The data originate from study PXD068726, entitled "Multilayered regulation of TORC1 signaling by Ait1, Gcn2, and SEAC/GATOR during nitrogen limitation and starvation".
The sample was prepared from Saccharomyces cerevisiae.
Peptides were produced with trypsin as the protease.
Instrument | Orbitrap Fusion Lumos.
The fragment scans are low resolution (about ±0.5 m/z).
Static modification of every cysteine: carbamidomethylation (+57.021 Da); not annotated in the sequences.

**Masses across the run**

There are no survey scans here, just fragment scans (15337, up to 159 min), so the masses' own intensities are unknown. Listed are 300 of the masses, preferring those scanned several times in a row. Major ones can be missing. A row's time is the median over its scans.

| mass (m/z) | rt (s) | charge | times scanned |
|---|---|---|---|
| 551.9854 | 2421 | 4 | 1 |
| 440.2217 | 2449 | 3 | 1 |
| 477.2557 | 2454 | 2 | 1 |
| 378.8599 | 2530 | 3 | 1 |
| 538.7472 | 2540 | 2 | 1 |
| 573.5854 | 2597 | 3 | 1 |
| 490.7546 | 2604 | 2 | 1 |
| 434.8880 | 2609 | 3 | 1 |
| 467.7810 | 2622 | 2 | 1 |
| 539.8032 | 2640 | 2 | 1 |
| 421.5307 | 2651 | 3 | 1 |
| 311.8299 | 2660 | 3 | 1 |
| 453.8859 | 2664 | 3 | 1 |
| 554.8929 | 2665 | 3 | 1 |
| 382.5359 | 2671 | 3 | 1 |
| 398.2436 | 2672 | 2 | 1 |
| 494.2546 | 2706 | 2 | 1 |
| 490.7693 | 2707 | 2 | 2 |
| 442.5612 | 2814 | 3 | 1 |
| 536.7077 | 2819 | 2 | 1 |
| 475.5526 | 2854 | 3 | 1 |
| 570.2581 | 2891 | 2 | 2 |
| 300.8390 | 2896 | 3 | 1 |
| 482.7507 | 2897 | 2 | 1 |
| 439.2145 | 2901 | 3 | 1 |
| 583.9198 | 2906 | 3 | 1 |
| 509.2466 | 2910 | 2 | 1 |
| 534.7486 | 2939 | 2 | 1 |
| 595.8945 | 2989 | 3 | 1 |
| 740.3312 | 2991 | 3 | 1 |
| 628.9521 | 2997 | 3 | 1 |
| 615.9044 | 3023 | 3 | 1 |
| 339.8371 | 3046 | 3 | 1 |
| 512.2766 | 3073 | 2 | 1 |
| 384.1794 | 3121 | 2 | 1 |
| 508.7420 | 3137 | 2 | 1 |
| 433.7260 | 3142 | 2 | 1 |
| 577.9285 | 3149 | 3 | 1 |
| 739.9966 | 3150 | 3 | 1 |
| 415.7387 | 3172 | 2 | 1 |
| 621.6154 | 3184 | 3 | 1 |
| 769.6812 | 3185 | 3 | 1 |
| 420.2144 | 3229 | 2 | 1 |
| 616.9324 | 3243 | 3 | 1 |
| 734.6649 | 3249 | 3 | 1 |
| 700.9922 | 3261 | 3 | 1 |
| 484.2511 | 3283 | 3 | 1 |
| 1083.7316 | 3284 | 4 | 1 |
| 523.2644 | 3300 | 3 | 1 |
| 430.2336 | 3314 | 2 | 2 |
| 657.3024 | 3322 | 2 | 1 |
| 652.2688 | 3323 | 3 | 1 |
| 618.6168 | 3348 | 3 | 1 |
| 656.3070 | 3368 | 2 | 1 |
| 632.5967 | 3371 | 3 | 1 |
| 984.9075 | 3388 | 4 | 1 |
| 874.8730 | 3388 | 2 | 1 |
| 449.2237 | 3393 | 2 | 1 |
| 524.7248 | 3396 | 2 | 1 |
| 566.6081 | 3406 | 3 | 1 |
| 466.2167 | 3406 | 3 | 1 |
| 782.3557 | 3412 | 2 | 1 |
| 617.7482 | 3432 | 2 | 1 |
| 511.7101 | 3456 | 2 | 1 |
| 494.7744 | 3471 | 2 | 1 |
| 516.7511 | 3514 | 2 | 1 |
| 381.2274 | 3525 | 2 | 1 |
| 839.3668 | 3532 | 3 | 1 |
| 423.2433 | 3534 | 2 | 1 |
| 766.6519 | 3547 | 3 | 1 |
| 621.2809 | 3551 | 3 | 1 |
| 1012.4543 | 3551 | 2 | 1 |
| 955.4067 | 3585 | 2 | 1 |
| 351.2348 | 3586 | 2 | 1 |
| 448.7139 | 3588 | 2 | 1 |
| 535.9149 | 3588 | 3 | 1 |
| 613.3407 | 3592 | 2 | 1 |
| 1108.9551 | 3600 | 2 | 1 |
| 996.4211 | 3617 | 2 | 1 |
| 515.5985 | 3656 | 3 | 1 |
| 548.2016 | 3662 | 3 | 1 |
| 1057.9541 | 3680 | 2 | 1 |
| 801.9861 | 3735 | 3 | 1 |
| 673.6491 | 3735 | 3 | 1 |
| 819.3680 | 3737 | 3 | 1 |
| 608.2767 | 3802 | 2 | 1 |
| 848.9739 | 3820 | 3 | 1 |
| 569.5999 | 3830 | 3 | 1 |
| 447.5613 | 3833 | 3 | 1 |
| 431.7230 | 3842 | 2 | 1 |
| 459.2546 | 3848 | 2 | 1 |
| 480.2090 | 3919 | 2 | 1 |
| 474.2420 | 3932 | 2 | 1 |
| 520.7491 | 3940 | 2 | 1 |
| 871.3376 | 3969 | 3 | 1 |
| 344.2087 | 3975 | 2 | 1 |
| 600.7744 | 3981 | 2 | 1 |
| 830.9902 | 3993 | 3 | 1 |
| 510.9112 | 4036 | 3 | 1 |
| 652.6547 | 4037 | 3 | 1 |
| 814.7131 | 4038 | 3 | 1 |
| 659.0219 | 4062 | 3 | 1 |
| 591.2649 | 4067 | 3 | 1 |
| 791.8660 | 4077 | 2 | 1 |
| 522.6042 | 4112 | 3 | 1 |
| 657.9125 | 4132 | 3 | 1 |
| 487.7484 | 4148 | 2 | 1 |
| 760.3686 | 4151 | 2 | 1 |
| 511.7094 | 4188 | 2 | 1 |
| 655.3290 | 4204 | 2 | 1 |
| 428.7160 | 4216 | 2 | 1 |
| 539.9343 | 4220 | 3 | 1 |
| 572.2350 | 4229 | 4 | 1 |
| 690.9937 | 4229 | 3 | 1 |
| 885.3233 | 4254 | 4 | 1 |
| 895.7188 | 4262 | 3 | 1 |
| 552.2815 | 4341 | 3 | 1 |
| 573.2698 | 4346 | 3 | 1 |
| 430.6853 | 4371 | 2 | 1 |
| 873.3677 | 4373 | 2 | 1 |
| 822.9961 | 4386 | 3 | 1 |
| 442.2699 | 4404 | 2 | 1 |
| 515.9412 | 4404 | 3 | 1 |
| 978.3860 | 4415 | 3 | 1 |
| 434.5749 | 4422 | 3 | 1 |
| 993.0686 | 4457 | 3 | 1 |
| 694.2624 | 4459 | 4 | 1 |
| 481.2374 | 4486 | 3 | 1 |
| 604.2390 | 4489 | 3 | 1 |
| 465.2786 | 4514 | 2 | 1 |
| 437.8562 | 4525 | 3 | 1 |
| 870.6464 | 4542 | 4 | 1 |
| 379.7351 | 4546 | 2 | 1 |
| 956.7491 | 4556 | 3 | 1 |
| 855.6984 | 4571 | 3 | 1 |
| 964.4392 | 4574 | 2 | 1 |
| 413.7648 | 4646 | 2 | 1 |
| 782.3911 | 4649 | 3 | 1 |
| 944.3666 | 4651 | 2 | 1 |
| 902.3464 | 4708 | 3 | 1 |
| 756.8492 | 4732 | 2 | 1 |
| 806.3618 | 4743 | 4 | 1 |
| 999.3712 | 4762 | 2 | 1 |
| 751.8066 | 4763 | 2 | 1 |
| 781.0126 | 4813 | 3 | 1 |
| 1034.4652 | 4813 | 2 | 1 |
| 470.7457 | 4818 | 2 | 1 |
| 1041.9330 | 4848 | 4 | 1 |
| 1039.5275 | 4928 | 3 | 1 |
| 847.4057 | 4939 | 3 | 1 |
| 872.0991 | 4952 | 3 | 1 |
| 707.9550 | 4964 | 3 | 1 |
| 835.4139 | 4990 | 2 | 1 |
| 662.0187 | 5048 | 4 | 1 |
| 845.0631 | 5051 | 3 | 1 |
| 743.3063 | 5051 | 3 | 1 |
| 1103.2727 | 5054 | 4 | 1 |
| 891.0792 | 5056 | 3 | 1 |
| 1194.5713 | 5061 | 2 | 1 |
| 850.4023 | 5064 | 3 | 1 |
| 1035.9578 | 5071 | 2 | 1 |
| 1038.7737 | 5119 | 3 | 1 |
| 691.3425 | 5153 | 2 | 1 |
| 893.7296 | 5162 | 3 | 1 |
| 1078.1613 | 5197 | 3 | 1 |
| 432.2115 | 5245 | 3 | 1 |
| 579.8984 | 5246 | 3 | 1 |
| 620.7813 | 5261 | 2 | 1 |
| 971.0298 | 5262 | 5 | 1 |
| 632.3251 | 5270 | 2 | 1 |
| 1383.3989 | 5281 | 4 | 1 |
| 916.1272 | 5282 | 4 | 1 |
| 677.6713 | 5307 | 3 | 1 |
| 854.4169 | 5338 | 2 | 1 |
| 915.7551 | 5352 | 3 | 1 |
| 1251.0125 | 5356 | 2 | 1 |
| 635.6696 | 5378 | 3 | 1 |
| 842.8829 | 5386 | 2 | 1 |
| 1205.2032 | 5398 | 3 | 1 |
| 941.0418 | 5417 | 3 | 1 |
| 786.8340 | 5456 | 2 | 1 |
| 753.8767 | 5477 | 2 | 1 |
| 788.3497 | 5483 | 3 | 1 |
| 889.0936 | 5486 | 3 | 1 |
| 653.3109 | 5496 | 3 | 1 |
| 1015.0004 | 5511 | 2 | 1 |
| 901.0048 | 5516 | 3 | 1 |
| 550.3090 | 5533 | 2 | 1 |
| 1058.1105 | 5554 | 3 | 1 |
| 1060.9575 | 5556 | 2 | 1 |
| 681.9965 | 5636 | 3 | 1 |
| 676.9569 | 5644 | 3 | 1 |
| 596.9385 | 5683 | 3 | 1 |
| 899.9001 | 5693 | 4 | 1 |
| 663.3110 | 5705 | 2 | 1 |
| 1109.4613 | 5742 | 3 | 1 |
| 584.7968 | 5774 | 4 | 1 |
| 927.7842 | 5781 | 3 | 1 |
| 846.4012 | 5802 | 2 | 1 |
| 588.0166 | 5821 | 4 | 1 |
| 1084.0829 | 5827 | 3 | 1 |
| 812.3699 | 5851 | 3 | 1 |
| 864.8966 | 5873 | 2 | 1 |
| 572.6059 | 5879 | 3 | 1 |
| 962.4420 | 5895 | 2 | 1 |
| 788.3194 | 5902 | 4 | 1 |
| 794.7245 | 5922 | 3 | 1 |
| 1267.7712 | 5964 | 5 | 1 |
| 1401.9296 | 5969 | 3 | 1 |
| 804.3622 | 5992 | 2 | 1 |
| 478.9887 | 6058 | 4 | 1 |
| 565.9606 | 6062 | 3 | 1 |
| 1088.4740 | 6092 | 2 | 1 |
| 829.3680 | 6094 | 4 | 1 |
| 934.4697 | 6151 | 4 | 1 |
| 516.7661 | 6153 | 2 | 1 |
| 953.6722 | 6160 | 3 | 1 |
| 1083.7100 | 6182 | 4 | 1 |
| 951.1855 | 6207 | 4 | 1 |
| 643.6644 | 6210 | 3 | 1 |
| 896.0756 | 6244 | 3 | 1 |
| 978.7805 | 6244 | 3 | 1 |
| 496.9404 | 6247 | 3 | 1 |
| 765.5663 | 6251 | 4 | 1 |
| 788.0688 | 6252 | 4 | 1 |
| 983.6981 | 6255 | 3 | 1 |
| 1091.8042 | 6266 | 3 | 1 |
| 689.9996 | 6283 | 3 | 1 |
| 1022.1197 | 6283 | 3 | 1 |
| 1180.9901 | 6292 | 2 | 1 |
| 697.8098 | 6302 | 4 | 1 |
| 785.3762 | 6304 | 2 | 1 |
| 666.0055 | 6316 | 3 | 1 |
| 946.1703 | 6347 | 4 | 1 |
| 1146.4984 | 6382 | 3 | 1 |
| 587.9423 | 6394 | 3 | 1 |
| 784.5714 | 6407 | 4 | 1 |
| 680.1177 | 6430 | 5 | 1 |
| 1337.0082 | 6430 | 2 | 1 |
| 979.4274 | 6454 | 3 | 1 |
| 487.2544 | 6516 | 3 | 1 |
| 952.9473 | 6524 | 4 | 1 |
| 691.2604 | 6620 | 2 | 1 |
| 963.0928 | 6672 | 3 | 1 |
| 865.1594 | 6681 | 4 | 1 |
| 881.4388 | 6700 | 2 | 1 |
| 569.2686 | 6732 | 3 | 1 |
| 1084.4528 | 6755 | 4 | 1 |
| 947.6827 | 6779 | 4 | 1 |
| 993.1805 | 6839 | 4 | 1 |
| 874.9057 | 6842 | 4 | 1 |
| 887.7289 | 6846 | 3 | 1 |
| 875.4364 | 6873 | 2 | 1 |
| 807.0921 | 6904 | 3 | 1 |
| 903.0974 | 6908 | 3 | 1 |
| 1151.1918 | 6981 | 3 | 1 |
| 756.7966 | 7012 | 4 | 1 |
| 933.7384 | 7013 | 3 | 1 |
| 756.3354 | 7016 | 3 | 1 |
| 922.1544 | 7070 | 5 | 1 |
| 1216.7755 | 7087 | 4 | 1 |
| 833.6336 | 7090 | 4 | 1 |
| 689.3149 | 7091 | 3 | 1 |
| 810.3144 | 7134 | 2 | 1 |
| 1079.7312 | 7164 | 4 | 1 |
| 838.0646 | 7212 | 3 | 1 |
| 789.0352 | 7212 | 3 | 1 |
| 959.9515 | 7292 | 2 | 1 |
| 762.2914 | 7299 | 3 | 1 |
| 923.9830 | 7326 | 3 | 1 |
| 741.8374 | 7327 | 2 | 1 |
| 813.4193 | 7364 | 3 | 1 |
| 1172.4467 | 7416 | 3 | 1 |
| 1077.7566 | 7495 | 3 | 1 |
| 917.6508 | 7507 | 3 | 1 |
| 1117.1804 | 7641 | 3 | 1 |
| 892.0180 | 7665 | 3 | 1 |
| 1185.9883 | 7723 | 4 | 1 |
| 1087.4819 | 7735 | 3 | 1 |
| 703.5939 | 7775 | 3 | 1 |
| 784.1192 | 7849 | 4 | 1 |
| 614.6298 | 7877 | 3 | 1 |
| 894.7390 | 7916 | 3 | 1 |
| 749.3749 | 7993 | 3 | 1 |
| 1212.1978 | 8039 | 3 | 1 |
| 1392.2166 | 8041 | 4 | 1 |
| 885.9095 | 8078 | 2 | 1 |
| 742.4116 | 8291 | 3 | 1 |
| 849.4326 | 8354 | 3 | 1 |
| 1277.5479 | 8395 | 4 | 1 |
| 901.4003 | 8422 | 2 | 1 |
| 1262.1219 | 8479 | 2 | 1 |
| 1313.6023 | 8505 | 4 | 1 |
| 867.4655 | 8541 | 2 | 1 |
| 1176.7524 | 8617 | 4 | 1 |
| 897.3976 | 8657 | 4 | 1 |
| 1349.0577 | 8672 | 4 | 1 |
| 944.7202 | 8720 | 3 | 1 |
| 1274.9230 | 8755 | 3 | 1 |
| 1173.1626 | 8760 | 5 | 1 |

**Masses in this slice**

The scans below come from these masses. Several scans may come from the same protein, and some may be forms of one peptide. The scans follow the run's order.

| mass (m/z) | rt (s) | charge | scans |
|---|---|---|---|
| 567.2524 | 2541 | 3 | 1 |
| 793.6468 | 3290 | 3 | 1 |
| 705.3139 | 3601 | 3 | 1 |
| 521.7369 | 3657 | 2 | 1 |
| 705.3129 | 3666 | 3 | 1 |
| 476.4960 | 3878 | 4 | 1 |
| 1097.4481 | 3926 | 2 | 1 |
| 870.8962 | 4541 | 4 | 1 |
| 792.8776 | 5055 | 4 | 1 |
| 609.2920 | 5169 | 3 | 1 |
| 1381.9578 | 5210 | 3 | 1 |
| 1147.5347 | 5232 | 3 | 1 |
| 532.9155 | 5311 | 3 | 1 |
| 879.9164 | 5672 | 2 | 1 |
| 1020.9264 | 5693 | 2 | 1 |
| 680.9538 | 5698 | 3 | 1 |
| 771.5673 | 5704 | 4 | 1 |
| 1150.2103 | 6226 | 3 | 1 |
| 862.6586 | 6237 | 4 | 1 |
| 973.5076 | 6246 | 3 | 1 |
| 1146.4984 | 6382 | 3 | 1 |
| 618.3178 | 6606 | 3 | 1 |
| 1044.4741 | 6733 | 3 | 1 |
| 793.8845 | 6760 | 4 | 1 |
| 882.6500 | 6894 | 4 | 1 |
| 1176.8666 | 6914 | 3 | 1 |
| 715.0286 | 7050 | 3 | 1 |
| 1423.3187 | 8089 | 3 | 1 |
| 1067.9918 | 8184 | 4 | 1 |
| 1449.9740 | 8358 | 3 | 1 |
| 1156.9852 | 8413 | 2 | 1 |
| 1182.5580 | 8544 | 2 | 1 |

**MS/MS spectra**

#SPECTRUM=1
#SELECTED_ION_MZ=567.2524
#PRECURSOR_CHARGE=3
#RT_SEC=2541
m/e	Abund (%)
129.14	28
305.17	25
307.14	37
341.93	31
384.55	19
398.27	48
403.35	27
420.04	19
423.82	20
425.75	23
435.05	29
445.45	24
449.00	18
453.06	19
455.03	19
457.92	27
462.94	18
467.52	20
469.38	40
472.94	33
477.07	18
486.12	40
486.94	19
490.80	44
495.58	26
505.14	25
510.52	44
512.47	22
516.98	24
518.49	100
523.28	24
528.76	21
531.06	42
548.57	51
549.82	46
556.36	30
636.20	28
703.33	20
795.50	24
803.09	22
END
Candidate: T[Phospho]RTAASAGNGPTDDGTK 0.35
Protein: Oxysterol-binding protein homolog 2 (OSH2, Q12451), if the peptide is right
Peak annotations: 305.17: y3, 420.04: y4, 636.20: y6, 453.06: y9^2, 516.98: y11^2, 129.14: y1-18

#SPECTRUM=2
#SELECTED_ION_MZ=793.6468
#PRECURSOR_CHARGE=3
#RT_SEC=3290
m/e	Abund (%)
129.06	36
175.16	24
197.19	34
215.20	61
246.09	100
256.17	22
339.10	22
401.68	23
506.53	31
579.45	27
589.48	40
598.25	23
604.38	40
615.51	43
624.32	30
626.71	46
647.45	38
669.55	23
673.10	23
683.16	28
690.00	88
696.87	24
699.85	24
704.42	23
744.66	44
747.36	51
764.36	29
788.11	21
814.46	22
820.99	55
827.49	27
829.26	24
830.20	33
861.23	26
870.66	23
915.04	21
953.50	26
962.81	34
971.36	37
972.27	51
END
Candidate: EINGEFDNS[Phospho]S[Phospho]DNDKRHDAR 0.90
Protein: U3 small nucleolar RNA-associated protein 14 (UTP14, Q04500)
Peak annotations: 175.16: y1, 246.09: y2, 506.53: y8^2, 647.45: y10^2, 764.36: y6-18, 598.25: y10-98^2, 339.10: b3-18, 814.46: b14-98^2, 215.20: a2

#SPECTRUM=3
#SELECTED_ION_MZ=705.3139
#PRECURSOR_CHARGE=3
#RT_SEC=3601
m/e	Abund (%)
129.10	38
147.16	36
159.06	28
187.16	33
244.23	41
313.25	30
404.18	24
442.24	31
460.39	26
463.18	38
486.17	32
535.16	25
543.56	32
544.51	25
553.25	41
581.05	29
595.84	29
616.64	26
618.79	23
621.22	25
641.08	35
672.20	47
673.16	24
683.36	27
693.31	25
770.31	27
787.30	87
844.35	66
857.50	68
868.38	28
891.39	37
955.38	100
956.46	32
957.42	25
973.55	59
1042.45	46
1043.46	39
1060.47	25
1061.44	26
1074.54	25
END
Candidate: RANSNEDGESVSSIQES[Phospho]PK 0.95
Protein: EH domain-containing and endocytosis protein 1 (EDE1, P34216)
Peak annotations: 147.16: y1, 244.23: y2, 868.38: y7, 955.38: y8, 672.20: b6, 787.30: b7, 844.35: b8, 973.55: b9, 1060.47: b10, 313.25: y3-98, 442.24: y4-98, 683.36: y6-98, 857.50: y8-98, 129.10: a1 or y1-18, 770.31: y7-98 or b7-17, 673.16: b6 iso1, 956.46: y8 iso1

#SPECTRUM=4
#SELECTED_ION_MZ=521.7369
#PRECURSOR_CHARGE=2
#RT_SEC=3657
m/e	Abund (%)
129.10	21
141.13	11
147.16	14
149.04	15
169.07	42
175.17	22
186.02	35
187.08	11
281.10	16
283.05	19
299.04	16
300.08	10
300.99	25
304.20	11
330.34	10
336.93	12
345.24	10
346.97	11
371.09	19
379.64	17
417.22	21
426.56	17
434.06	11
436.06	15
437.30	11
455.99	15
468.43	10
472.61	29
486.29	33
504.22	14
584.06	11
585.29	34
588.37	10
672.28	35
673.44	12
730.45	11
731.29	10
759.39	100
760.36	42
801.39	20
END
Candidate: GQSSVS[Phospho]LER 0.70; or GQSS[Phospho]VSLER 0.25
Positional isomers that this scan does not fully resolve.
Protein: Protein ECM30 (ECM30, Q06673)
Peak annotations for the leading candidate: 175.17: y1, 304.20: y2, 417.22: y3, 584.06: y4, 186.02: b2, 486.29: y4-98, 585.29: y5-98, 672.28: y6-98, 759.39: y7-98, 169.07: b2-17, 673.44: y6-98 iso1, 760.36: y7-98 iso1

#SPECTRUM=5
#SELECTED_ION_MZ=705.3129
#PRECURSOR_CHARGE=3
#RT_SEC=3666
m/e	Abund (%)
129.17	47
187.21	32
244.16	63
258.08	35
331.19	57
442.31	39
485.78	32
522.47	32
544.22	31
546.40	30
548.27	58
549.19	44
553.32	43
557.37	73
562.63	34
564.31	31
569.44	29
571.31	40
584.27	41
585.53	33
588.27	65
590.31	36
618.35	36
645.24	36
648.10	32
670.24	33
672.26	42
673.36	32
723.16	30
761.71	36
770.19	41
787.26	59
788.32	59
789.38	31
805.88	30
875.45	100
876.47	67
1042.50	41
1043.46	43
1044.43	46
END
Same precursor as scan 3. A modification may sit on another residue here, which would move the fragments between the two sites. The peaks in common include scan 3's b6, b7 and y2.
Candidate: RANSNEDGES[Phospho]VSSIQESPK 0.85; or RANSNEDGESVS[Phospho]SIQESPK 0.05
Positional isomers that this scan does not fully resolve.
Protein: EH domain-containing and endocytosis protein 1 (EDE1, P34216)
Peak annotations for the leading candidate: 244.16: y2, 331.19: y3, 588.27: y5, 875.45: y8, 672.26: b6, 787.26: b7, 129.17: a1 or y1-18, 876.47: y8 iso1

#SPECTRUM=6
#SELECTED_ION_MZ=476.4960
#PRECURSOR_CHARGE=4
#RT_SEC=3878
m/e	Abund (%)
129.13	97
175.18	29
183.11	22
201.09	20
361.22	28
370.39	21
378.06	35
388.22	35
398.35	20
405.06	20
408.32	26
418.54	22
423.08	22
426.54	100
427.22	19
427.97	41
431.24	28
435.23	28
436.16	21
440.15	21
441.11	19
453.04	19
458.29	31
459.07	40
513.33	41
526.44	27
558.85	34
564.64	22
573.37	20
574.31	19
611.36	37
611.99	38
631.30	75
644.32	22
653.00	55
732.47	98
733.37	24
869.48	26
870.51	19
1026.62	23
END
Candidate: LDGSKT[Phospho]PVGVHTGSALQR 0.80; or LDGS[Phospho]KTPVGVHTGSALQR 0.15
Positional isomers that this scan does not fully resolve.
Protein: Oxysterol-binding protein homolog 2 (OSH2, Q12451)
Peak annotations for the leading candidate: 175.18: y1, 631.30: y6, 732.47: y7, 869.48: y8, 435.23: y8^2, 513.33: y10^2, 611.36: y12^2, 408.32: y12^3, 398.35: y3-18, 653.00: y13-98^2, 201.09: a2, 733.37: y7 iso1

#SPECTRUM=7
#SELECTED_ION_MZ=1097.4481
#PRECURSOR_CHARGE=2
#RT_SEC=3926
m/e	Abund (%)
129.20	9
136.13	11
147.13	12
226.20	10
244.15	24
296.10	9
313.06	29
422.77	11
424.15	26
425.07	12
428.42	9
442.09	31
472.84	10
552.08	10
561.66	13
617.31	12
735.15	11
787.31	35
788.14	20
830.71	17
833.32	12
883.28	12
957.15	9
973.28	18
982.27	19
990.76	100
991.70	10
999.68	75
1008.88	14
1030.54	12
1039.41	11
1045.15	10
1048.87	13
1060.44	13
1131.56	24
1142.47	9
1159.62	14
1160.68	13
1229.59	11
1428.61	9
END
Compared with scan 3, this peptide measures about 79.96 Da heavier. The peaks in common include scan 3's b7, b9, b10, y1 and y2.
Candidate: RANSNEDGESVSS[Phospho]IQES[Phospho]PK 0.50; or RANSNEDGESVS[Phospho]SIQES[Phospho]PK 0.45
Positional isomers that this scan does not fully resolve.
Protein: EH domain-containing and endocytosis protein 1 (EDE1, P34216)
Peak annotations for the leading candidate: 147.13: y1, 244.15: y2, 883.28: y15^2, 787.31: b7, 973.28: b9, 1060.44: b10, 1159.62: b11, 226.20: y2-18, 313.06: y3-98, 442.09: y4-98, 1142.47: b11-17, 1229.59: b12-17, 1428.61: b14-98, 129.20: a1, 788.14: b7 iso1

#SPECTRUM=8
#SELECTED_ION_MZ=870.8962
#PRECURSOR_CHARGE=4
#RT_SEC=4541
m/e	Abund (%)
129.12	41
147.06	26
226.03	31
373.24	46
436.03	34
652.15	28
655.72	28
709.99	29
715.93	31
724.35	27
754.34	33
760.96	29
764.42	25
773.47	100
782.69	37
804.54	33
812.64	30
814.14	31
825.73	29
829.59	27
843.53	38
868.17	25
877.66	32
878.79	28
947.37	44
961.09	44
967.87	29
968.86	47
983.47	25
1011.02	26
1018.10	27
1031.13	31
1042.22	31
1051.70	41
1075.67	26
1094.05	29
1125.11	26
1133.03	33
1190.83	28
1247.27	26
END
Candidate: ETAQDNSQENDNVS[Phospho]NEGTRLHDNQQTTILK with an M+1 precursor 0.60; or ETAQDNSQENDNVSNEGTRLHDNQQT[Phospho]TILK with an M+1 precursor 0.10; or ETAQDNSQENDNVSNEGTRLHDNQQTT[Phospho]ILK with an M+1 precursor 0.10; or ETAQDNSQENDNVSNEGT[Phospho]RLHDNQQTTILK with an M+1 precursor 0.05
Positional isomers that this scan does not fully resolve.
Protein: Uncharacterized protein YML020W (YML020W, Q03722)
Peak annotations for the leading candidate: 147.06: y1, 373.24: y3, 655.72: y11^2, 877.66: y15^2, 1018.10: y17^2, 129.12: y1-18, 1075.67: y19-98^2, 1133.03: y20-98^2 or b20-18^2

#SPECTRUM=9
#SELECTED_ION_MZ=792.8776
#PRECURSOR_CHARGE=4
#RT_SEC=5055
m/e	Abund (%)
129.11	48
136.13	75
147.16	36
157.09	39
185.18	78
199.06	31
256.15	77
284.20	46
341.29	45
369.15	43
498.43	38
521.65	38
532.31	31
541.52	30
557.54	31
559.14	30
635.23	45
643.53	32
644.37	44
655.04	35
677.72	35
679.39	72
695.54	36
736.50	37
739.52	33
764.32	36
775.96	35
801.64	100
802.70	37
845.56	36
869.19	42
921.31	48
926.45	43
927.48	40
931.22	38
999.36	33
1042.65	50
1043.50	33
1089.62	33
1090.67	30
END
Candidate: SPALIS[Phospho]HSKTQGSLPEAS[Phospho]QYYQHTLHK 0.30; or SPALISHS[Phospho]KTQGSLPEAS[Phospho]QYYQHTLHK 0.30; or SPALISHSKT[Phospho]QGSLPEAS[Phospho]QYYQHTLHK 0.10; or SPALISHSKTQGS[Phospho]LPEAS[Phospho]QYYQHTLHK 0.10
Positional isomers that this scan does not fully resolve.
Protein: Oxysterol-binding protein homolog 2 (OSH2, Q12451)
Peak annotations for the leading candidate: 147.16: y1, 284.20: y2, 498.43: y4, 635.23: y5, 926.45: y7, 1089.62: y8, 185.18: b2, 256.15: b3, 369.15: b4, 129.11: y1-18, 695.54: b14-98^2, 157.09: a2, 136.13: imm. Y

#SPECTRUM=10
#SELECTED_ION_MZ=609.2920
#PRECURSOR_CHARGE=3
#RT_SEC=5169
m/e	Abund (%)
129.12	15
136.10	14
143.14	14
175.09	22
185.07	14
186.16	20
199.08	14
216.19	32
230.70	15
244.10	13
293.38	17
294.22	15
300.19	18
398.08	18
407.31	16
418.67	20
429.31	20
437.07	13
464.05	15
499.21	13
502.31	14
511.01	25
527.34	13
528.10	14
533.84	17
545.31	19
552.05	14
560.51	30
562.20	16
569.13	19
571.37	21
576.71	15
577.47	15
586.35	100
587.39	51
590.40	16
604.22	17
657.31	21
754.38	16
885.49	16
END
Candidate: SQS[Phospho]LTSSVANNAPQSVR 0.55; or SQSLTSS[Phospho]VANNAPQSVR 0.15; or SQSLT[Phospho]SSVANNAPQSVR 0.10; or SQSLTS[Phospho]SVANNAPQSVR 0.10
Positional isomers that this scan does not fully resolve.
Protein: EH domain-containing and endocytosis protein 1 (EDE1, P34216)
Peak annotations for the leading candidate: 175.09: y1, 586.35: y5, 657.31: y6, 885.49: y8, 216.19: b2, 199.08: b2-17, 499.21: b5-98, 528.10: b10^2 or y10^2, 754.38: y7-17 or b7-17, 587.39: y5 iso1

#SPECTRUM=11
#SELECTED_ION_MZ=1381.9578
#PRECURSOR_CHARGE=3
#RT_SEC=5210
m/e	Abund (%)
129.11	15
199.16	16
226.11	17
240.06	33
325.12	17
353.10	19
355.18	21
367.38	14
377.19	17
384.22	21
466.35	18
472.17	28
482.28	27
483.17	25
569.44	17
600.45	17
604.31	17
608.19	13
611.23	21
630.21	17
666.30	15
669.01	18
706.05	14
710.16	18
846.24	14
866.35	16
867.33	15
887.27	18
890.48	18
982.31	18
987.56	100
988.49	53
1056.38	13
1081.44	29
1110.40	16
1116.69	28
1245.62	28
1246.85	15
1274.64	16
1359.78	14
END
Candidate: DDEESKGESEVSPQEQNQEQGSEPAAIEEPASQNITEK 0.60
Protein: Protein THO1 (THO1, P40040), if the peptide is right
Peak annotations: 377.19: y3, 604.31: y5, 890.48: y8, 987.56: y9, 1116.69: y10, 1245.62: y11, 129.11: y1-18, 988.49: y9 iso1

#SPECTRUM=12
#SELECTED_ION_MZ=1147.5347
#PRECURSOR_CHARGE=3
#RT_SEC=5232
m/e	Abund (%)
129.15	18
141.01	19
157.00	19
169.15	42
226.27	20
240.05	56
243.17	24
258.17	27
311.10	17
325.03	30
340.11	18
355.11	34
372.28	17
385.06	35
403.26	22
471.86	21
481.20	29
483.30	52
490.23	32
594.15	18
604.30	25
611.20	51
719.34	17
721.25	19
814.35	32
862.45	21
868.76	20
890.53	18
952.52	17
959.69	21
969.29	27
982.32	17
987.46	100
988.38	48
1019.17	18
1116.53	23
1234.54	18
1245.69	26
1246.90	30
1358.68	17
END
Candidate: GESEVSPQEQNQEQGSEPAAIEEPASQNITEK 0.90
Protein: Protein THO1 (THO1, P40040)
Peak annotations: 490.23: y4, 604.30: y5, 890.53: y8, 987.46: y9, 1116.53: y10, 1245.69: y11, 1358.68: y12, 403.26: b4, 814.35: b8, 129.15: y1-18, 258.17: y2-18, 385.06: b4-18, 988.38: y9 iso1

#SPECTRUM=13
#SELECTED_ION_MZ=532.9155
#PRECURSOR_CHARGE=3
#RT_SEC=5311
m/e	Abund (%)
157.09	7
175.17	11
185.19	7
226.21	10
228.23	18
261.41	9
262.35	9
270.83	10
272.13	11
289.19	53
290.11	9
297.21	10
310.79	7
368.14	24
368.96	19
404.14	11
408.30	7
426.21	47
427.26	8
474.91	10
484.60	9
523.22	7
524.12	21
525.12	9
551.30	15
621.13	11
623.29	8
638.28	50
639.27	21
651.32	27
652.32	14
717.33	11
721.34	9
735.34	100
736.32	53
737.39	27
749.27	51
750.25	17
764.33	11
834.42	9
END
Candidate: RAS[Phospho]EPQLPSFDNR 0.99
Protein: Uncharacterized protein YNR014W (YNR014W, P53719)
Peak annotations: 175.17: y1, 289.19: y2, 404.14: y3, 551.30: y4, 638.28: y5, 735.34: y6, 368.14: y6^2, 228.23: b2, 749.27: b6, 157.09: y1-18, 272.13: y2-17, 717.33: y6-18, 297.21: b3-98, 426.21: b4-98, 523.22: b5-98, 262.35: b5-98^2, 651.32: b6-98, 474.91: b9-98^2, 524.12: b4 or b9^2, 427.26: b4-98 iso1, 639.27: y5 iso1, 652.32: b6-98 iso1, 736.32: y6 iso1, 750.25: b6 iso1

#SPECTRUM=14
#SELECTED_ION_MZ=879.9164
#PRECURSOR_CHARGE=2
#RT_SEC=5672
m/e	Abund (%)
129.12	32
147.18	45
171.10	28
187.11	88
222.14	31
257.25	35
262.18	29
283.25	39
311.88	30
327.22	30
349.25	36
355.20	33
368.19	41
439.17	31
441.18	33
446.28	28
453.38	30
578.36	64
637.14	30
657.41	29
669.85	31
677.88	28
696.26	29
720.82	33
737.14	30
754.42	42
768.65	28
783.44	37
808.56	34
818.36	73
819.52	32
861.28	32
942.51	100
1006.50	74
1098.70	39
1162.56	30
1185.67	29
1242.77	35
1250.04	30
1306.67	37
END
Candidate: T[Phospho]ISAGSGVSTPTM[Oxidation]ALNR 0.65; or TIS[Phospho]AGSGVSTPTM[Oxidation]ALNR 0.20
Positional isomers that this scan does not fully resolve.
Protein: Protein ECM30 (ECM30, Q06673)
Peak annotations for the leading candidate: 818.36: y7, 1006.50: y9, 1162.56: y11, 1306.67: y13, 453.38: b4, 355.20: b4-98, 819.52: y7 iso1

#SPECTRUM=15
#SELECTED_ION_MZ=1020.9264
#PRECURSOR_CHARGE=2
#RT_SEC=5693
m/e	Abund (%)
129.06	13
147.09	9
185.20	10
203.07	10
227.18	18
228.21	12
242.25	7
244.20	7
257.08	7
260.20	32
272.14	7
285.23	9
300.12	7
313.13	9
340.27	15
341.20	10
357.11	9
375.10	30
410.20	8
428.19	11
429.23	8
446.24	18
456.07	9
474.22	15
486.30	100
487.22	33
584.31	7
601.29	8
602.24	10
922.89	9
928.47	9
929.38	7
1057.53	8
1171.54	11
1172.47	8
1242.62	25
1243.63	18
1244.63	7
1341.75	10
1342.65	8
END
Candidate: DSDGVQVANES[Phospho]EEDPELK 0.99
Protein: Peroxisomal membrane protein import receptor PEX19 (PEX19, Q07418)
Peak annotations: 147.09: y1, 260.20: y2, 486.30: y4, 601.29: y5, 203.07: b2, 375.10: b4, 474.22: b5, 602.24: b6, 129.06: y1-18, 242.25: y2-18, 928.47: y8-98, 1057.53: y9-98, 1171.54: y10-98, 1242.62: y11-98, 1341.75: y12-98, 185.20: b2-18, 300.12: b3-18, 357.11: b4-18, 456.07: b5-18, 446.24: a5, 487.22: y4 iso1, 1172.47: y10-98 iso1, 1243.63: y11-98 iso1, 1342.65: y12-98 iso1

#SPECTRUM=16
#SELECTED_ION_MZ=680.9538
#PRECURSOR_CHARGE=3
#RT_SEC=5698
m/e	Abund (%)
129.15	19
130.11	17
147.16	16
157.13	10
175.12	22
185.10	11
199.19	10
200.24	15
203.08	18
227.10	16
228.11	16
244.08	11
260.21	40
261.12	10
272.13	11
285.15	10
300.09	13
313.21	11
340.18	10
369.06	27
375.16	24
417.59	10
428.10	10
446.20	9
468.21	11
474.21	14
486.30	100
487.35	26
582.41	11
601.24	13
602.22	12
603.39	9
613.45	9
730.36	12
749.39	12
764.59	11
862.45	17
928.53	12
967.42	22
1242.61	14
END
Same neutral mass as scan 15, in a different charge state and at about the same time. Recurring here: that scan's b2, b4, b5, y1, y2, y4 and y5.
Candidate: DSDGVQVANES[Phospho]EEDPELK 0.99
Protein: Peroxisomal membrane protein import receptor PEX19 (PEX19, Q07418)
Peak annotations: 147.16: y1, 260.21: y2, 486.30: y4, 601.24: y5, 730.36: y6, 862.45: y15^2, 203.08: b2, 375.16: b4, 474.21: b5, 129.15: y1-18, 468.21: y4-18, 928.53: y8-98, 1242.61: y11-98, 185.10: b2-18, 300.09: b3-18, 175.12: a2, 446.20: a5, 487.35: y4 iso1

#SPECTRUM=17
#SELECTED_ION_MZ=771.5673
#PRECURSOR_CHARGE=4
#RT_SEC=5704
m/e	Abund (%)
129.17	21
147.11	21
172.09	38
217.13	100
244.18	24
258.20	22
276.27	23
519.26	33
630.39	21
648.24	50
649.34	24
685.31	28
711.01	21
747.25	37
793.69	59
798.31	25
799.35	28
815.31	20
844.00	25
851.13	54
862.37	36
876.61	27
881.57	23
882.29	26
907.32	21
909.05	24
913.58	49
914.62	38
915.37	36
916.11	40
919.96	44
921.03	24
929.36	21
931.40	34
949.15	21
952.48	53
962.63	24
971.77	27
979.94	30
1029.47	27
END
Candidate: MLDRNS[Phospho]DDEEDGRVQTLS[Phospho]DVENEEK 0.60; or MLDRNS[Phospho]DDEEDGRVQT[Phospho]LSDVENEEK 0.35
Positional isomers that this scan does not fully resolve.
Protein: U3 small nucleolar RNA-associated protein 14 (UTP14, Q04500)
Peak annotations for the leading candidate: 147.11: y1, 276.27: y2, 519.26: y4, 648.24: y5, 862.37: y7, 909.05: y22^3, 630.39: b5, 971.77: b16^2, 129.17: y1-18, 258.20: y2-18, 931.40: y8-98, 851.13: y15-98^2, 915.37: y16-98^2, 929.36: b8-98, 798.31: b13-18^2, 217.13: a2, 979.94: y17-98^2 or b24^3, 649.34: y5 iso1

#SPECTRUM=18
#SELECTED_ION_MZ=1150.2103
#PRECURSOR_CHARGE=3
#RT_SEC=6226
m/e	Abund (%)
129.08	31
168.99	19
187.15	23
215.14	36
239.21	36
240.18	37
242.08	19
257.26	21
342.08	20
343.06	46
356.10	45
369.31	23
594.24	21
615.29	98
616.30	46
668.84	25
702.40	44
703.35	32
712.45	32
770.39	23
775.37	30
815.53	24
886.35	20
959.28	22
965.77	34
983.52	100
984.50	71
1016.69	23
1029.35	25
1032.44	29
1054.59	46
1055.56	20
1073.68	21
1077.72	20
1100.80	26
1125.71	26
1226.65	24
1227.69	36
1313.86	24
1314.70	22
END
Candidate: DVQKPSDGPS[Phospho]ATASENEQAAASTAAPALSPEEIK with an M+1 precursor 0.35; or DVQKPSDGPSATAS[Phospho]ENEQAAASTAAPALSPEEIK with an M+1 precursor 0.25; or DVQKPSDGPSAT[Phospho]ASENEQAAASTAAPALSPEEIK with an M+1 precursor 0.20; or DVQKPS[Phospho]DGPSATASENEQAAASTAAPALSPEEIK with an M+1 precursor 0.05
Positional isomers that this scan does not fully resolve.
Protein: Protein THO1 (THO1, P40040)
Peak annotations for the leading candidate: 615.29: y5, 702.40: y6, 815.53: y7, 886.35: y8, 983.52: y9, 1054.59: y10, 1125.71: y11, 1226.65: y12, 1313.86: y13, 215.14: b2, 343.06: b3, 770.39: b7, 1032.44: b20^2, 129.08: y1-18, 242.08: y2-18, 187.15: a2, 616.30: y5 iso1, 984.50: y9 iso1, 1055.56: y10 iso1, 1314.70: y13 iso1

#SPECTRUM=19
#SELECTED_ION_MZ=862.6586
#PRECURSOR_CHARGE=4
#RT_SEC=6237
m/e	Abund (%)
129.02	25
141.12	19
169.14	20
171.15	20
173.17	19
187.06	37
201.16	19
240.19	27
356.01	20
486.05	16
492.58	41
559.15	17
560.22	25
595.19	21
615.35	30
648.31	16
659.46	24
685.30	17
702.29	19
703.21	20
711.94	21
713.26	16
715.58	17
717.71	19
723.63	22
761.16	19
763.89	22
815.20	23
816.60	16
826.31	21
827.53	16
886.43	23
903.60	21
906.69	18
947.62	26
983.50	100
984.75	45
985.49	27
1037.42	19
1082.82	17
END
Candidate: DVQKPSDGPSATAS[Phospho]ENEQAAASTAAPALSPEEIK 0.20; or DVQKPSDGPSATASENEQAAAS[Phospho]TAAPALSPEEIK 0.15; or DVQKPSDGPSATASENEQAAAST[Phospho]AAPALSPEEIK 0.15; or DVQKPSDGPS[Phospho]ATASENEQAAASTAAPALSPEEIK 0.15
Positional isomers that this scan does not fully resolve.
Protein: Protein THO1 (THO1, P40040), if the peptide is right
Peak annotations for the leading candidate: 615.35: y5, 702.29: y6, 815.20: y7, 886.43: y8, 983.50: y9, 492.58: y9^2, 763.89: y16^2, 129.02: y1-18, 685.30: y6-17, 1037.42: y10-17, 187.06: a2

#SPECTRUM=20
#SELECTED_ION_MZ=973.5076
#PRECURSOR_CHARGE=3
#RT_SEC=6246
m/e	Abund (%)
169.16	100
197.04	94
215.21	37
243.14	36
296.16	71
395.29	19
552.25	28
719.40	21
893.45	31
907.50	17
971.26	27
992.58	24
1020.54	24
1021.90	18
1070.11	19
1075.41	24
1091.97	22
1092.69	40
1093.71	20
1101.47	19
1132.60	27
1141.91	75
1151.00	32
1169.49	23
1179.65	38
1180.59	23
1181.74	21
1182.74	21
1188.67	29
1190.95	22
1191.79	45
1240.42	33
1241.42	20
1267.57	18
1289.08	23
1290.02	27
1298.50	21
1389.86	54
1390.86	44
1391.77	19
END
Candidate: LEPVVVNQPNRTT[Phospho]PLSANSTGVSSLTR with an M+1 precursor 0.75; or LEPVVVNQPNRT[Phospho]TPLSANSTGVSSLTR with an M+1 precursor 0.10
Positional isomers that this scan does not fully resolve.
Protein: EH domain-containing and endocytosis protein 1 (EDE1, P34216)
Peak annotations for the leading candidate: 719.40: y7, 907.50: y9, 1092.69: y11, 1179.65: y12, 1389.86: y14, 1190.95: y22^2, 1240.42: y23^2, 1290.02: y24^2, 243.14: b2, 215.21: a2, 971.26: y19-98^2 or y18^2, 1093.71: y11 iso1, 1180.59: y12 iso1, 1390.86: y14 iso1

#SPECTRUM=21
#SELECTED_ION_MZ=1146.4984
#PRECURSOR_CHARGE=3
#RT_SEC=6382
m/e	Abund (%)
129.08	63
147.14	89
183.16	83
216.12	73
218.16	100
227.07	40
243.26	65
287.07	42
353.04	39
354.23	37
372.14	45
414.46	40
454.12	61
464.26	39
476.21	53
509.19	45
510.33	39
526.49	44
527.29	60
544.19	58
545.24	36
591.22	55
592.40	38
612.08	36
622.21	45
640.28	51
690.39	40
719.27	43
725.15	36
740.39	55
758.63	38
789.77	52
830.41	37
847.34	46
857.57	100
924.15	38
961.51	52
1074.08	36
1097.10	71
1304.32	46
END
Candidate: TNAEGAIIVEEES[Phospho]DGEPLQDGQNNQQDEEAK 0.90
Protein: U3 small nucleolar RNA-associated protein 14 (UTP14, Q04500)
Peak annotations: 147.14: y1, 218.16: y2, 476.21: y4, 591.22: y5, 719.27: y6, 847.34: y7, 961.51: y8, 857.57: y15^2, 216.12: b2, 287.07: b3, 544.19: b6, 129.08: y1-18, 640.28: b7-17

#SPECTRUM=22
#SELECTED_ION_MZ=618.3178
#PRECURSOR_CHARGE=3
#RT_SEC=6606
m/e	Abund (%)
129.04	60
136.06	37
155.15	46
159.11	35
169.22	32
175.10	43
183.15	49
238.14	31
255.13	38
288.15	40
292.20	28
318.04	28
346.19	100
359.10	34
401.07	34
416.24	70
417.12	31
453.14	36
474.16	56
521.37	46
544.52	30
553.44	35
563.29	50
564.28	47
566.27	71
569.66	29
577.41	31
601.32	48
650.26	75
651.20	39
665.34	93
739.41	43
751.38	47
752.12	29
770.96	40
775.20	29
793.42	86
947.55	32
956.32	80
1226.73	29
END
Candidate: ADTLKPLPS[Phospho]VTSFGSPR 0.98
Protein: Membrane-anchored lipid-binding protein LAM6 (LAM6, Q08001)
Peak annotations: 175.10: y1, 359.10: y3, 416.24: y4, 563.29: y5, 650.26: y6, 751.38: y7, 288.15: b3, 401.07: b4, 739.41: b7, 1226.73: y12-98, 775.20: y14-17^2, 553.44: b11-98^2, 159.11: a2, 651.20: y6 iso1

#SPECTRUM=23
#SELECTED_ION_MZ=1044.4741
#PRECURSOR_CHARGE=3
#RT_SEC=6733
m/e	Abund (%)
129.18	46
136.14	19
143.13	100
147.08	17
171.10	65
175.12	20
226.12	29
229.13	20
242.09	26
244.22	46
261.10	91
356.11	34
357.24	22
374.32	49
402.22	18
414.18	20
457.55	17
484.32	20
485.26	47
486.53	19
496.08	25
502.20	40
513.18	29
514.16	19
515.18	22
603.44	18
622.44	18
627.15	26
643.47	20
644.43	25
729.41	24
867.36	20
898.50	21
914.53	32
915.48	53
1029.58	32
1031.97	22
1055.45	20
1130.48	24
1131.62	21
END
Candidate: AVENGDDIKLFES[Phospho]DEEETNGENIQINK with an M+1 precursor 0.85
Protein: U3 small nucleolar RNA-associated protein 14 (UTP14, Q04500)
Peak annotations: 147.08: y1, 261.10: y2, 374.32: y3, 502.20: y4, 729.41: y6, 915.48: y8, 1029.58: y9, 515.18: y9^2, 1130.48: y10, 171.10: b2, 414.18: b4, 1055.45: b10, 129.18: y1-18, 356.11: y3-18, 484.32: y4-18, 485.26: y4-17, 898.50: y8-17, 143.13: a2, 1131.62: y10 iso1

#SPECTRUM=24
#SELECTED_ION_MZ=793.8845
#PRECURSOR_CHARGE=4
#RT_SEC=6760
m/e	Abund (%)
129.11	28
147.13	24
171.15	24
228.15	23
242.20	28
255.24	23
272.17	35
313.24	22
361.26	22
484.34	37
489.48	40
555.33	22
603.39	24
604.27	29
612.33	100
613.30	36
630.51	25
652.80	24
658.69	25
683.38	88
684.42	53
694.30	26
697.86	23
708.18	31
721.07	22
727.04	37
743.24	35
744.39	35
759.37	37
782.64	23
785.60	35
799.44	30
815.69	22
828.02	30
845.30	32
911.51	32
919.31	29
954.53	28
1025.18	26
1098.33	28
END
Candidate: SRTDTVANPSRTES[Phospho]IGS[Phospho]LNENVAGAIVPR with an M+1 precursor 0.45; or SRTDTVANPS[Phospho]RTESIGS[Phospho]LNENVAGAIVPR with an M+1 precursor 0.20; or SRTDTVANPSRT[Phospho]ESIGS[Phospho]LNENVAGAIVPR with an M+1 precursor 0.15
Positional isomers that this scan does not fully resolve.
Protein: Putative serine/threonine-protein kinase YPL150W (YPL150W, Q12152), if the peptide is right
Peak annotations for the leading candidate: 272.17: y2, 484.34: y4, 555.33: y5, 612.33: y6, 683.38: y7, 845.30: b8, 708.18: b13^2, 759.37: b20^3, 799.44: b15-98^2, 828.02: b16-98^2, 911.51: b17-98^2, 1025.18: b19-98^2, 613.30: y6 iso1

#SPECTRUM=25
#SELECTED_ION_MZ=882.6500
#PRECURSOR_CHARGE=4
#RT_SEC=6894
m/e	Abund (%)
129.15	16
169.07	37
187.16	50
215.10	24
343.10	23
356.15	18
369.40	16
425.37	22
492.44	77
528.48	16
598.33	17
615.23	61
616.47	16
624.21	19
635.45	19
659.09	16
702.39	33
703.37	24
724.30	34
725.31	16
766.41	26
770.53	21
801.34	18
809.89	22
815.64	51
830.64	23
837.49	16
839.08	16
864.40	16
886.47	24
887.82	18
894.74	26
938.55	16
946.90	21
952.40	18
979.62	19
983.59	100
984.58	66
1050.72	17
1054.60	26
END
Candidate: DVQKPSDGPS[Phospho]ATAS[Phospho]ENEQAAASTAAPALSPEEIK 0.15; or DVQKPSDGPS[Phospho]ATASENEQAAAS[Phospho]TAAPALSPEEIK 0.10; or DVQKPSDGPS[Phospho]AT[Phospho]ASENEQAAASTAAPALSPEEIK 0.10; or DVQKPSDGPSATAS[Phospho]ENEQAAAS[Phospho]TAAPALSPEEIK 0.10
Positional isomers that this scan does not fully resolve.
Protein: Protein THO1 (THO1, P40040), if the peptide is right
Peak annotations for the leading candidate: 615.23: y5, 702.39: y6, 886.47: y8, 983.59: y9, 492.44: y9^2, 1054.60: y10, 215.10: b2, 343.10: b3, 770.53: b7, 129.15: y1-18, 598.33: y5-17, 952.40: b18-98^2, 187.16: a2, 815.64: y7 or b15^2, 984.58: y9 iso1

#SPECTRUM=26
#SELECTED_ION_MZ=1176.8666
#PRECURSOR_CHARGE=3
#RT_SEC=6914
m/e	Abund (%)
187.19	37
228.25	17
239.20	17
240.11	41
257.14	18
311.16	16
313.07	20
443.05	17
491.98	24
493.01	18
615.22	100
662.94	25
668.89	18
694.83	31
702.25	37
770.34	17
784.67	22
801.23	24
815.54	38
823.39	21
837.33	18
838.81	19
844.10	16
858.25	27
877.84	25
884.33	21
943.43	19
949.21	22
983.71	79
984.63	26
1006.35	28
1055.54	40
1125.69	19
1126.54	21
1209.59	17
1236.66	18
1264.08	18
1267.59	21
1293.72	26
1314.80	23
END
Candidate: DVQKPSDGPS[Phospho]ATASENEQAAAS[Phospho]TAAPALSPEEIK with an M+1 precursor 0.10; or DVQKPSDGPS[Phospho]ATAS[Phospho]ENEQAAASTAAPALSPEEIK with an M+1 precursor 0.10; or DVQKPSDGPS[Phospho]ATASENEQAAAST[Phospho]AAPALSPEEIK with an M+1 precursor 0.05; or DVQKPSDGPSATAS[Phospho]ENEQAAAS[Phospho]TAAPALSPEEIK with an M+1 precursor 0.05
Positional isomers that this scan does not fully resolve.
Protein: Protein THO1 (THO1, P40040), if the peptide is right
Peak annotations for the leading candidate: 615.22: y5, 702.25: y6, 815.54: y7, 1125.69: y11, 770.34: b7, 1293.72: y25-18^2, 1236.66: b13-98, 1264.08: b25-18^2, 187.19: a2, 983.71: y9 or b20-98^2

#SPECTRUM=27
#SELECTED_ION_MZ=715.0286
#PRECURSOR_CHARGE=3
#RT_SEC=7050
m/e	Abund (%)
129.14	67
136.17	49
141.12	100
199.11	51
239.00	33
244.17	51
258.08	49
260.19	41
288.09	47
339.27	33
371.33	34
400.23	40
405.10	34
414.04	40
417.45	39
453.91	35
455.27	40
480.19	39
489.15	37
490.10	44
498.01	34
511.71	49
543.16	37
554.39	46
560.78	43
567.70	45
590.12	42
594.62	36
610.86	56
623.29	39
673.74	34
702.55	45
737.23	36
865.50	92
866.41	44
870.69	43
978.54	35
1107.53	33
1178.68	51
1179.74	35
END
Candidate: S[Phospho]VNDNQLLAEIGYKQELK with an M+1 precursor 0.90
Protein: GABA-specific permease (UGA4, P32837)
Peak annotations: 260.19: y2, 865.50: y7, 978.54: y8, 1107.53: y9, 554.39: y9^2, 1178.68: y10, 590.12: y10^2, 511.71: y13^3, 129.14: y1-18, 239.00: a2, 136.17: imm. Y, 866.41: y7 iso1, 1179.74: y10 iso1

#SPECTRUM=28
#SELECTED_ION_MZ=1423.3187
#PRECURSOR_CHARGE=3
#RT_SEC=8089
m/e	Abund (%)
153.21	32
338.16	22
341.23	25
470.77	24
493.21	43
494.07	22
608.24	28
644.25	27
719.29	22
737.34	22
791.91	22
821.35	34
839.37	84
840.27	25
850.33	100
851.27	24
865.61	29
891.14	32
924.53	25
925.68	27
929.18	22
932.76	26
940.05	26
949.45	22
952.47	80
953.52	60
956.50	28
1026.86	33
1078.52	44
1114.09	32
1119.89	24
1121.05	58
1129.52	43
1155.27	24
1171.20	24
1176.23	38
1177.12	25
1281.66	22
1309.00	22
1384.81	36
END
Candidate: DNTGNLSHIPGEWEAT[Phospho]PATASTDVLSNETTEVIEDGSTTK 0.25; or DNTGNLSHIPGEWEATPATASTDVLS[Phospho]NETTEVIEDGSTTK 0.15; or DNTGNLSHIPGEWEATPATAS[Phospho]TDVLSNETTEVIEDGSTTK 0.05
Positional isomers that this scan does not fully resolve.
Protein: EH domain-containing and endocytosis protein 1 (EDE1, P34216), if the peptide is right
Peak annotations for the leading candidate: 493.21: y5, 608.24: y6, 737.34: y7, 850.33: y8, 949.45: y9, 1078.52: y10, 839.37: b8, 952.47: b9, 719.29: y7-18, 821.35: b8-18, 840.27: b8 iso1, 851.27: y8 iso1, 953.52: b9 iso1

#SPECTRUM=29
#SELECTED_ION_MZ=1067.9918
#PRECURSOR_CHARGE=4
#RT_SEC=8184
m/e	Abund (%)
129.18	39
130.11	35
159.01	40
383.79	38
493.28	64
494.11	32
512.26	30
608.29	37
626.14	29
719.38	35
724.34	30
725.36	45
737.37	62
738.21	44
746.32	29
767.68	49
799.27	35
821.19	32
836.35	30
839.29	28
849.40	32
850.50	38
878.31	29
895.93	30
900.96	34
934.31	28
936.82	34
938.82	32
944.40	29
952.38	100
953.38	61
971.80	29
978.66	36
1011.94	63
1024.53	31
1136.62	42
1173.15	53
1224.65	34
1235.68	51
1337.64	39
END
Candidate: DNTGNLSHIPGEWEAT[Phospho]PATASTDVLSNETTEVIEDGSTTK with an M+1 precursor 0.25; or DNTGNLSHIPGEWEATPATASTDVLS[Phospho]NETTEVIEDGSTTK with an M+1 precursor 0.05; or DNTGNLSHIPGEWEATPATASTDVLSNETT[Phospho]EVIEDGSTTK with an M+1 precursor 0.05; or DNTGNLSHIPGEWEATPATAS[Phospho]TDVLSNETTEVIEDGSTTK with an M+1 precursor 0.05
Positional isomers that this scan does not fully resolve.
Protein: EH domain-containing and endocytosis protein 1 (EDE1, P34216), if the peptide is right
Peak annotations for the leading candidate: 493.28: y5, 608.29: y6, 737.37: y7, 850.50: y8, 839.29: b8, 952.38: b9, 1235.68: b12, 129.18: y1-18, 159.01: imm. W, 953.38: b9 iso1

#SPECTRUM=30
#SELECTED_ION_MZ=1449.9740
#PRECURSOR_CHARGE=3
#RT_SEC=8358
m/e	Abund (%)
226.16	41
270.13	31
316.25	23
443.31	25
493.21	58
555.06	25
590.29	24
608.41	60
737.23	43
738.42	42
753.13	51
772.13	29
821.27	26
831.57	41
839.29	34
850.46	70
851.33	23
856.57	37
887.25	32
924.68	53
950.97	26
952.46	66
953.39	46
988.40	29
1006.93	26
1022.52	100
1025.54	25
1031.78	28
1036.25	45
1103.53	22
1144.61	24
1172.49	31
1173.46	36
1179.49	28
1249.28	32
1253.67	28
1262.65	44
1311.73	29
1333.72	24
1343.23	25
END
Candidate: DNTGNLSHIPGEWEAT[Phospho]PATASTDVLSNETT[Phospho]EVIEDGSTTK 0.30; or DNTGNLSHIPGEWEAT[Phospho]PATASTDVLSNET[Phospho]TEVIEDGSTTK 0.15; or DNTGNLSHIPGEWEAT[Phospho]PATASTDVLS[Phospho]NETTEVIEDGSTTK 0.15; or DNTGNLSHIPGEWEAT[Phospho]PATAS[Phospho]TDVLSNETTEVIEDGSTTK 0.05
Positional isomers that this scan does not fully resolve.
Protein: EH domain-containing and endocytosis protein 1 (EDE1, P34216), if the peptide is right
Peak annotations for the leading candidate: 493.21: y5, 608.41: y6, 737.23: y7, 850.46: y8, 1103.53: y20^2, 839.29: b8, 952.46: b9, 590.29: y6-18, 1262.65: y12-98, 821.27: b8-18, 851.33: y8 iso1, 953.39: b9 iso1

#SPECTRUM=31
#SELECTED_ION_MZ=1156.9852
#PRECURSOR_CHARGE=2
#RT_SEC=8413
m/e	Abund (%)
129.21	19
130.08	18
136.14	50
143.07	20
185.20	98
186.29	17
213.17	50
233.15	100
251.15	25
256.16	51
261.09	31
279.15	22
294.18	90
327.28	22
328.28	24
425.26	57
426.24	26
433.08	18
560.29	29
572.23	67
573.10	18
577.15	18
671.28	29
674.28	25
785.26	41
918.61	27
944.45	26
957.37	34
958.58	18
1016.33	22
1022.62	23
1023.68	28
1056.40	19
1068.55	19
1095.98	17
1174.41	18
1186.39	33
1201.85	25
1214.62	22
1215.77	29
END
Candidate: IVDPYGGS[Phospho]DDEQGDNVFMFK 0.70; or IVDPY[Phospho]GGSDDEQGDNVFMFK 0.20
Positional isomers that this scan does not fully resolve.
Protein: U3 small nucleolar RNA-associated protein 14 (UTP14, Q04500)
Peak annotations for the leading candidate: 294.18: y2, 572.23: y4, 671.28: y5, 785.26: y6, 957.37: y8, 1214.62: y10, 213.17: b2, 328.28: b3, 129.21: y1-18, 1068.55: y9-17, 944.45: y17-98^2, 185.20: a2, 560.29: a5, 674.28: a7, 425.26: y3 or b4, 136.14: imm. Y, 573.10: y4 iso1

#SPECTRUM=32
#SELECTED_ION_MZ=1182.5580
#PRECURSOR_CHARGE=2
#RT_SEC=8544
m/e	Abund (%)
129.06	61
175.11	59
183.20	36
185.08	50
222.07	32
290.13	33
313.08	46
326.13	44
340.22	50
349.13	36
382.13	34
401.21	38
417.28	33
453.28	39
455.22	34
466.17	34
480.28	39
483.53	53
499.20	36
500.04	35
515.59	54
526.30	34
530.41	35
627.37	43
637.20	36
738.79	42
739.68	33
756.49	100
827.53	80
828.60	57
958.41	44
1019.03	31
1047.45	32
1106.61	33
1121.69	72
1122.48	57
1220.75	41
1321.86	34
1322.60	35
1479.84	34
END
Candidate: T[Phospho]TLETVCGTTVYMAPELIER 0.40; or TT[Phospho]LETVCGTTVYMAPELIER 0.30; or TTLET[Phospho]VCGTTVYMAPELIER 0.25
Positional isomers that this scan does not fully resolve.
Protein: Putative serine/threonine-protein kinase YPL150W (YPL150W, Q12152)
Peak annotations for the leading candidate: 175.11: y1, 417.28: y3, 530.41: y4, 756.49: y6, 827.53: y7, 958.41: y8, 1121.69: y9, 1220.75: y10, 1321.86: y11, 1479.84: y13, 185.08: b2-98, 627.37: b6-98

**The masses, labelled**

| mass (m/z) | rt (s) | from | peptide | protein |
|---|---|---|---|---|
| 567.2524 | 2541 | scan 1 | T[Phospho]RTAASAGNGPTDDGTK (only a guess) | OSH2, if the peptide is right |
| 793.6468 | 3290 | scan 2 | EINGEFDNS[Phospho]S[Phospho]DNDKRHDAR | UTP14 |
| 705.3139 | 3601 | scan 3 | RANSNEDGESVSSIQES[Phospho]PK | EDE1 |
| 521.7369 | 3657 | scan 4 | GQSSVS[Phospho]LER (site uncertain) | ECM30 |
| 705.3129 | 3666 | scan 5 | RANSNEDGES[Phospho]VSSIQESPK (site uncertain) | EDE1 |
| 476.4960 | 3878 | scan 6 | LDGSKT[Phospho]PVGVHTGSALQR (site uncertain) | OSH2 |
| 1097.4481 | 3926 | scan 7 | RANSNEDGESVSS[Phospho]IQES[Phospho]PK (site uncertain) | EDE1 |
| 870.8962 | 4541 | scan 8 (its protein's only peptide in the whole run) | ETAQDNSQENDNVS[Phospho]NEGTRLHDNQQTTILK with an M+1 precursor (site uncertain) | YML020W (rests on one peptide) |
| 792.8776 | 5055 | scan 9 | SPALIS[Phospho]HSKTQGSLPEAS[Phospho]QYYQHTLHK (site uncertain) | OSH2 |
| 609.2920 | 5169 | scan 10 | SQS[Phospho]LTSSVANNAPQSVR (site uncertain) | EDE1 |
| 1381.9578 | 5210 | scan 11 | DDEESKGESEVSPQEQNQEQGSEPAAIEEPASQNITEK (uncertain) | THO1, if the peptide is right |
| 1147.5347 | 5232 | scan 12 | GESEVSPQEQNQEQGSEPAAIEEPASQNITEK | THO1 |
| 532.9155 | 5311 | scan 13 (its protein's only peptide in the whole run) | RAS[Phospho]EPQLPSFDNR | YNR014W (rests on one peptide) |
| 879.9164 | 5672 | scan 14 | T[Phospho]ISAGSGVSTPTM[Oxidation]ALNR (site uncertain) | ECM30 |
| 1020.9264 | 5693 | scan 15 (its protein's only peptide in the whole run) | DSDGVQVANES[Phospho]EEDPELK | PEX19 (rests on one peptide) |
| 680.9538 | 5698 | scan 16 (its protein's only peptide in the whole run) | DSDGVQVANES[Phospho]EEDPELK | PEX19 (rests on one peptide) |
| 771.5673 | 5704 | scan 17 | MLDRNS[Phospho]DDEEDGRVQTLS[Phospho]DVENEEK (site uncertain) | UTP14 |
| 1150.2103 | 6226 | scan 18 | DVQKPSDGPS[Phospho]ATASENEQAAASTAAPALSPEEIK with an M+1 precursor (site uncertain) | THO1 |
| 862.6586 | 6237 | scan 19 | DVQKPSDGPSATAS[Phospho]ENEQAAASTAAPALSPEEIK (only a guess) | THO1, if the peptide is right |
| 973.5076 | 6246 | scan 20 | LEPVVVNQPNRTT[Phospho]PLSANSTGVSSLTR with an M+1 precursor (site uncertain) | EDE1 |
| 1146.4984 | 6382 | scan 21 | TNAEGAIIVEEES[Phospho]DGEPLQDGQNNQQDEEAK | UTP14 |
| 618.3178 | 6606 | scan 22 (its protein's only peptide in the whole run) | ADTLKPLPS[Phospho]VTSFGSPR | LAM6 (rests on one peptide) |
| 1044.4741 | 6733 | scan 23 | AVENGDDIKLFES[Phospho]DEEETNGENIQINK with an M+1 precursor | UTP14 |
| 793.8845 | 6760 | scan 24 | SRTDTVANPSRTES[Phospho]IGS[Phospho]LNENVAGAIVPR with an M+1 precursor (only a guess) | YPL150W, if the peptide is right |
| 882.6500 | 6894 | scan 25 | DVQKPSDGPS[Phospho]ATAS[Phospho]ENEQAAASTAAPALSPEEIK (only a guess) | THO1, if the peptide is right |
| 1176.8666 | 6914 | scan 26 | DVQKPSDGPS[Phospho]ATASENEQAAAS[Phospho]TAAPALSPEEIK with an M+1 precursor (only a guess) | THO1, if the peptide is right |
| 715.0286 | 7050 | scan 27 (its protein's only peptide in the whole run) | S[Phospho]VNDNQLLAEIGYKQELK with an M+1 precursor | UGA4 (rests on one peptide) |
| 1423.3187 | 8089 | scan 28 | DNTGNLSHIPGEWEAT[Phospho]PATASTDVLSNETTEVIEDGSTTK (only a guess) | EDE1, if the peptide is right |
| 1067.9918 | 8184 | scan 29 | DNTGNLSHIPGEWEAT[Phospho]PATASTDVLSNETTEVIEDGSTTK with an M+1 precursor (only a guess) | EDE1, if the peptide is right |
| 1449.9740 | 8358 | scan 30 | DNTGNLSHIPGEWEAT[Phospho]PATASTDVLSNETT[Phospho]EVIEDGSTTK (only a guess) | EDE1, if the peptide is right |
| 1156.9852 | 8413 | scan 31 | IVDPYGGS[Phospho]DDEQGDNVFMFK (site uncertain) | UTP14 |
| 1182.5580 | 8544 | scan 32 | T[Phospho]TLETVCGTTVYMAPELIER (site uncertain) | YPL150W |

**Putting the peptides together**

- Scans 2, 17, 21, 23 and 31: 5 peptides of U3 small nucleolar RNA-associated protein 14 (UTP14, Q04500). These scans cover residues 26-44, 483-507, 550-576, 628-658 and 731-750 of its 899 residues.
- Scans 3, 5, 7, 10 and 20: 3 peptides of EH domain-containing and endocytosis protein 1 (EDE1, P34216). These scans cover residues 226-252, 1006-1022 and 1084-1102 of its 1381 residues. Scans 28, 29 and 30 may belong here too.
- Scans 4 and 14: 2 peptides of Protein ECM30 (ECM30, Q06673). These scans cover residues 1051-1076 of its 1274 residues.
- Scans 6 and 9: 2 peptides of Oxysterol-binding protein homolog 2 (OSH2, Q12451). These scans cover residues 410-436 and 483-500 of its 1283 residues. Scan 1 may belong here too.
- Scans 12 and 18: 2 peptides of Protein THO1 (THO1, P40040). These scans cover residues 43-74 and 93-126 of its 218 residues. Scans 11, 19, 25 and 26 may belong here too.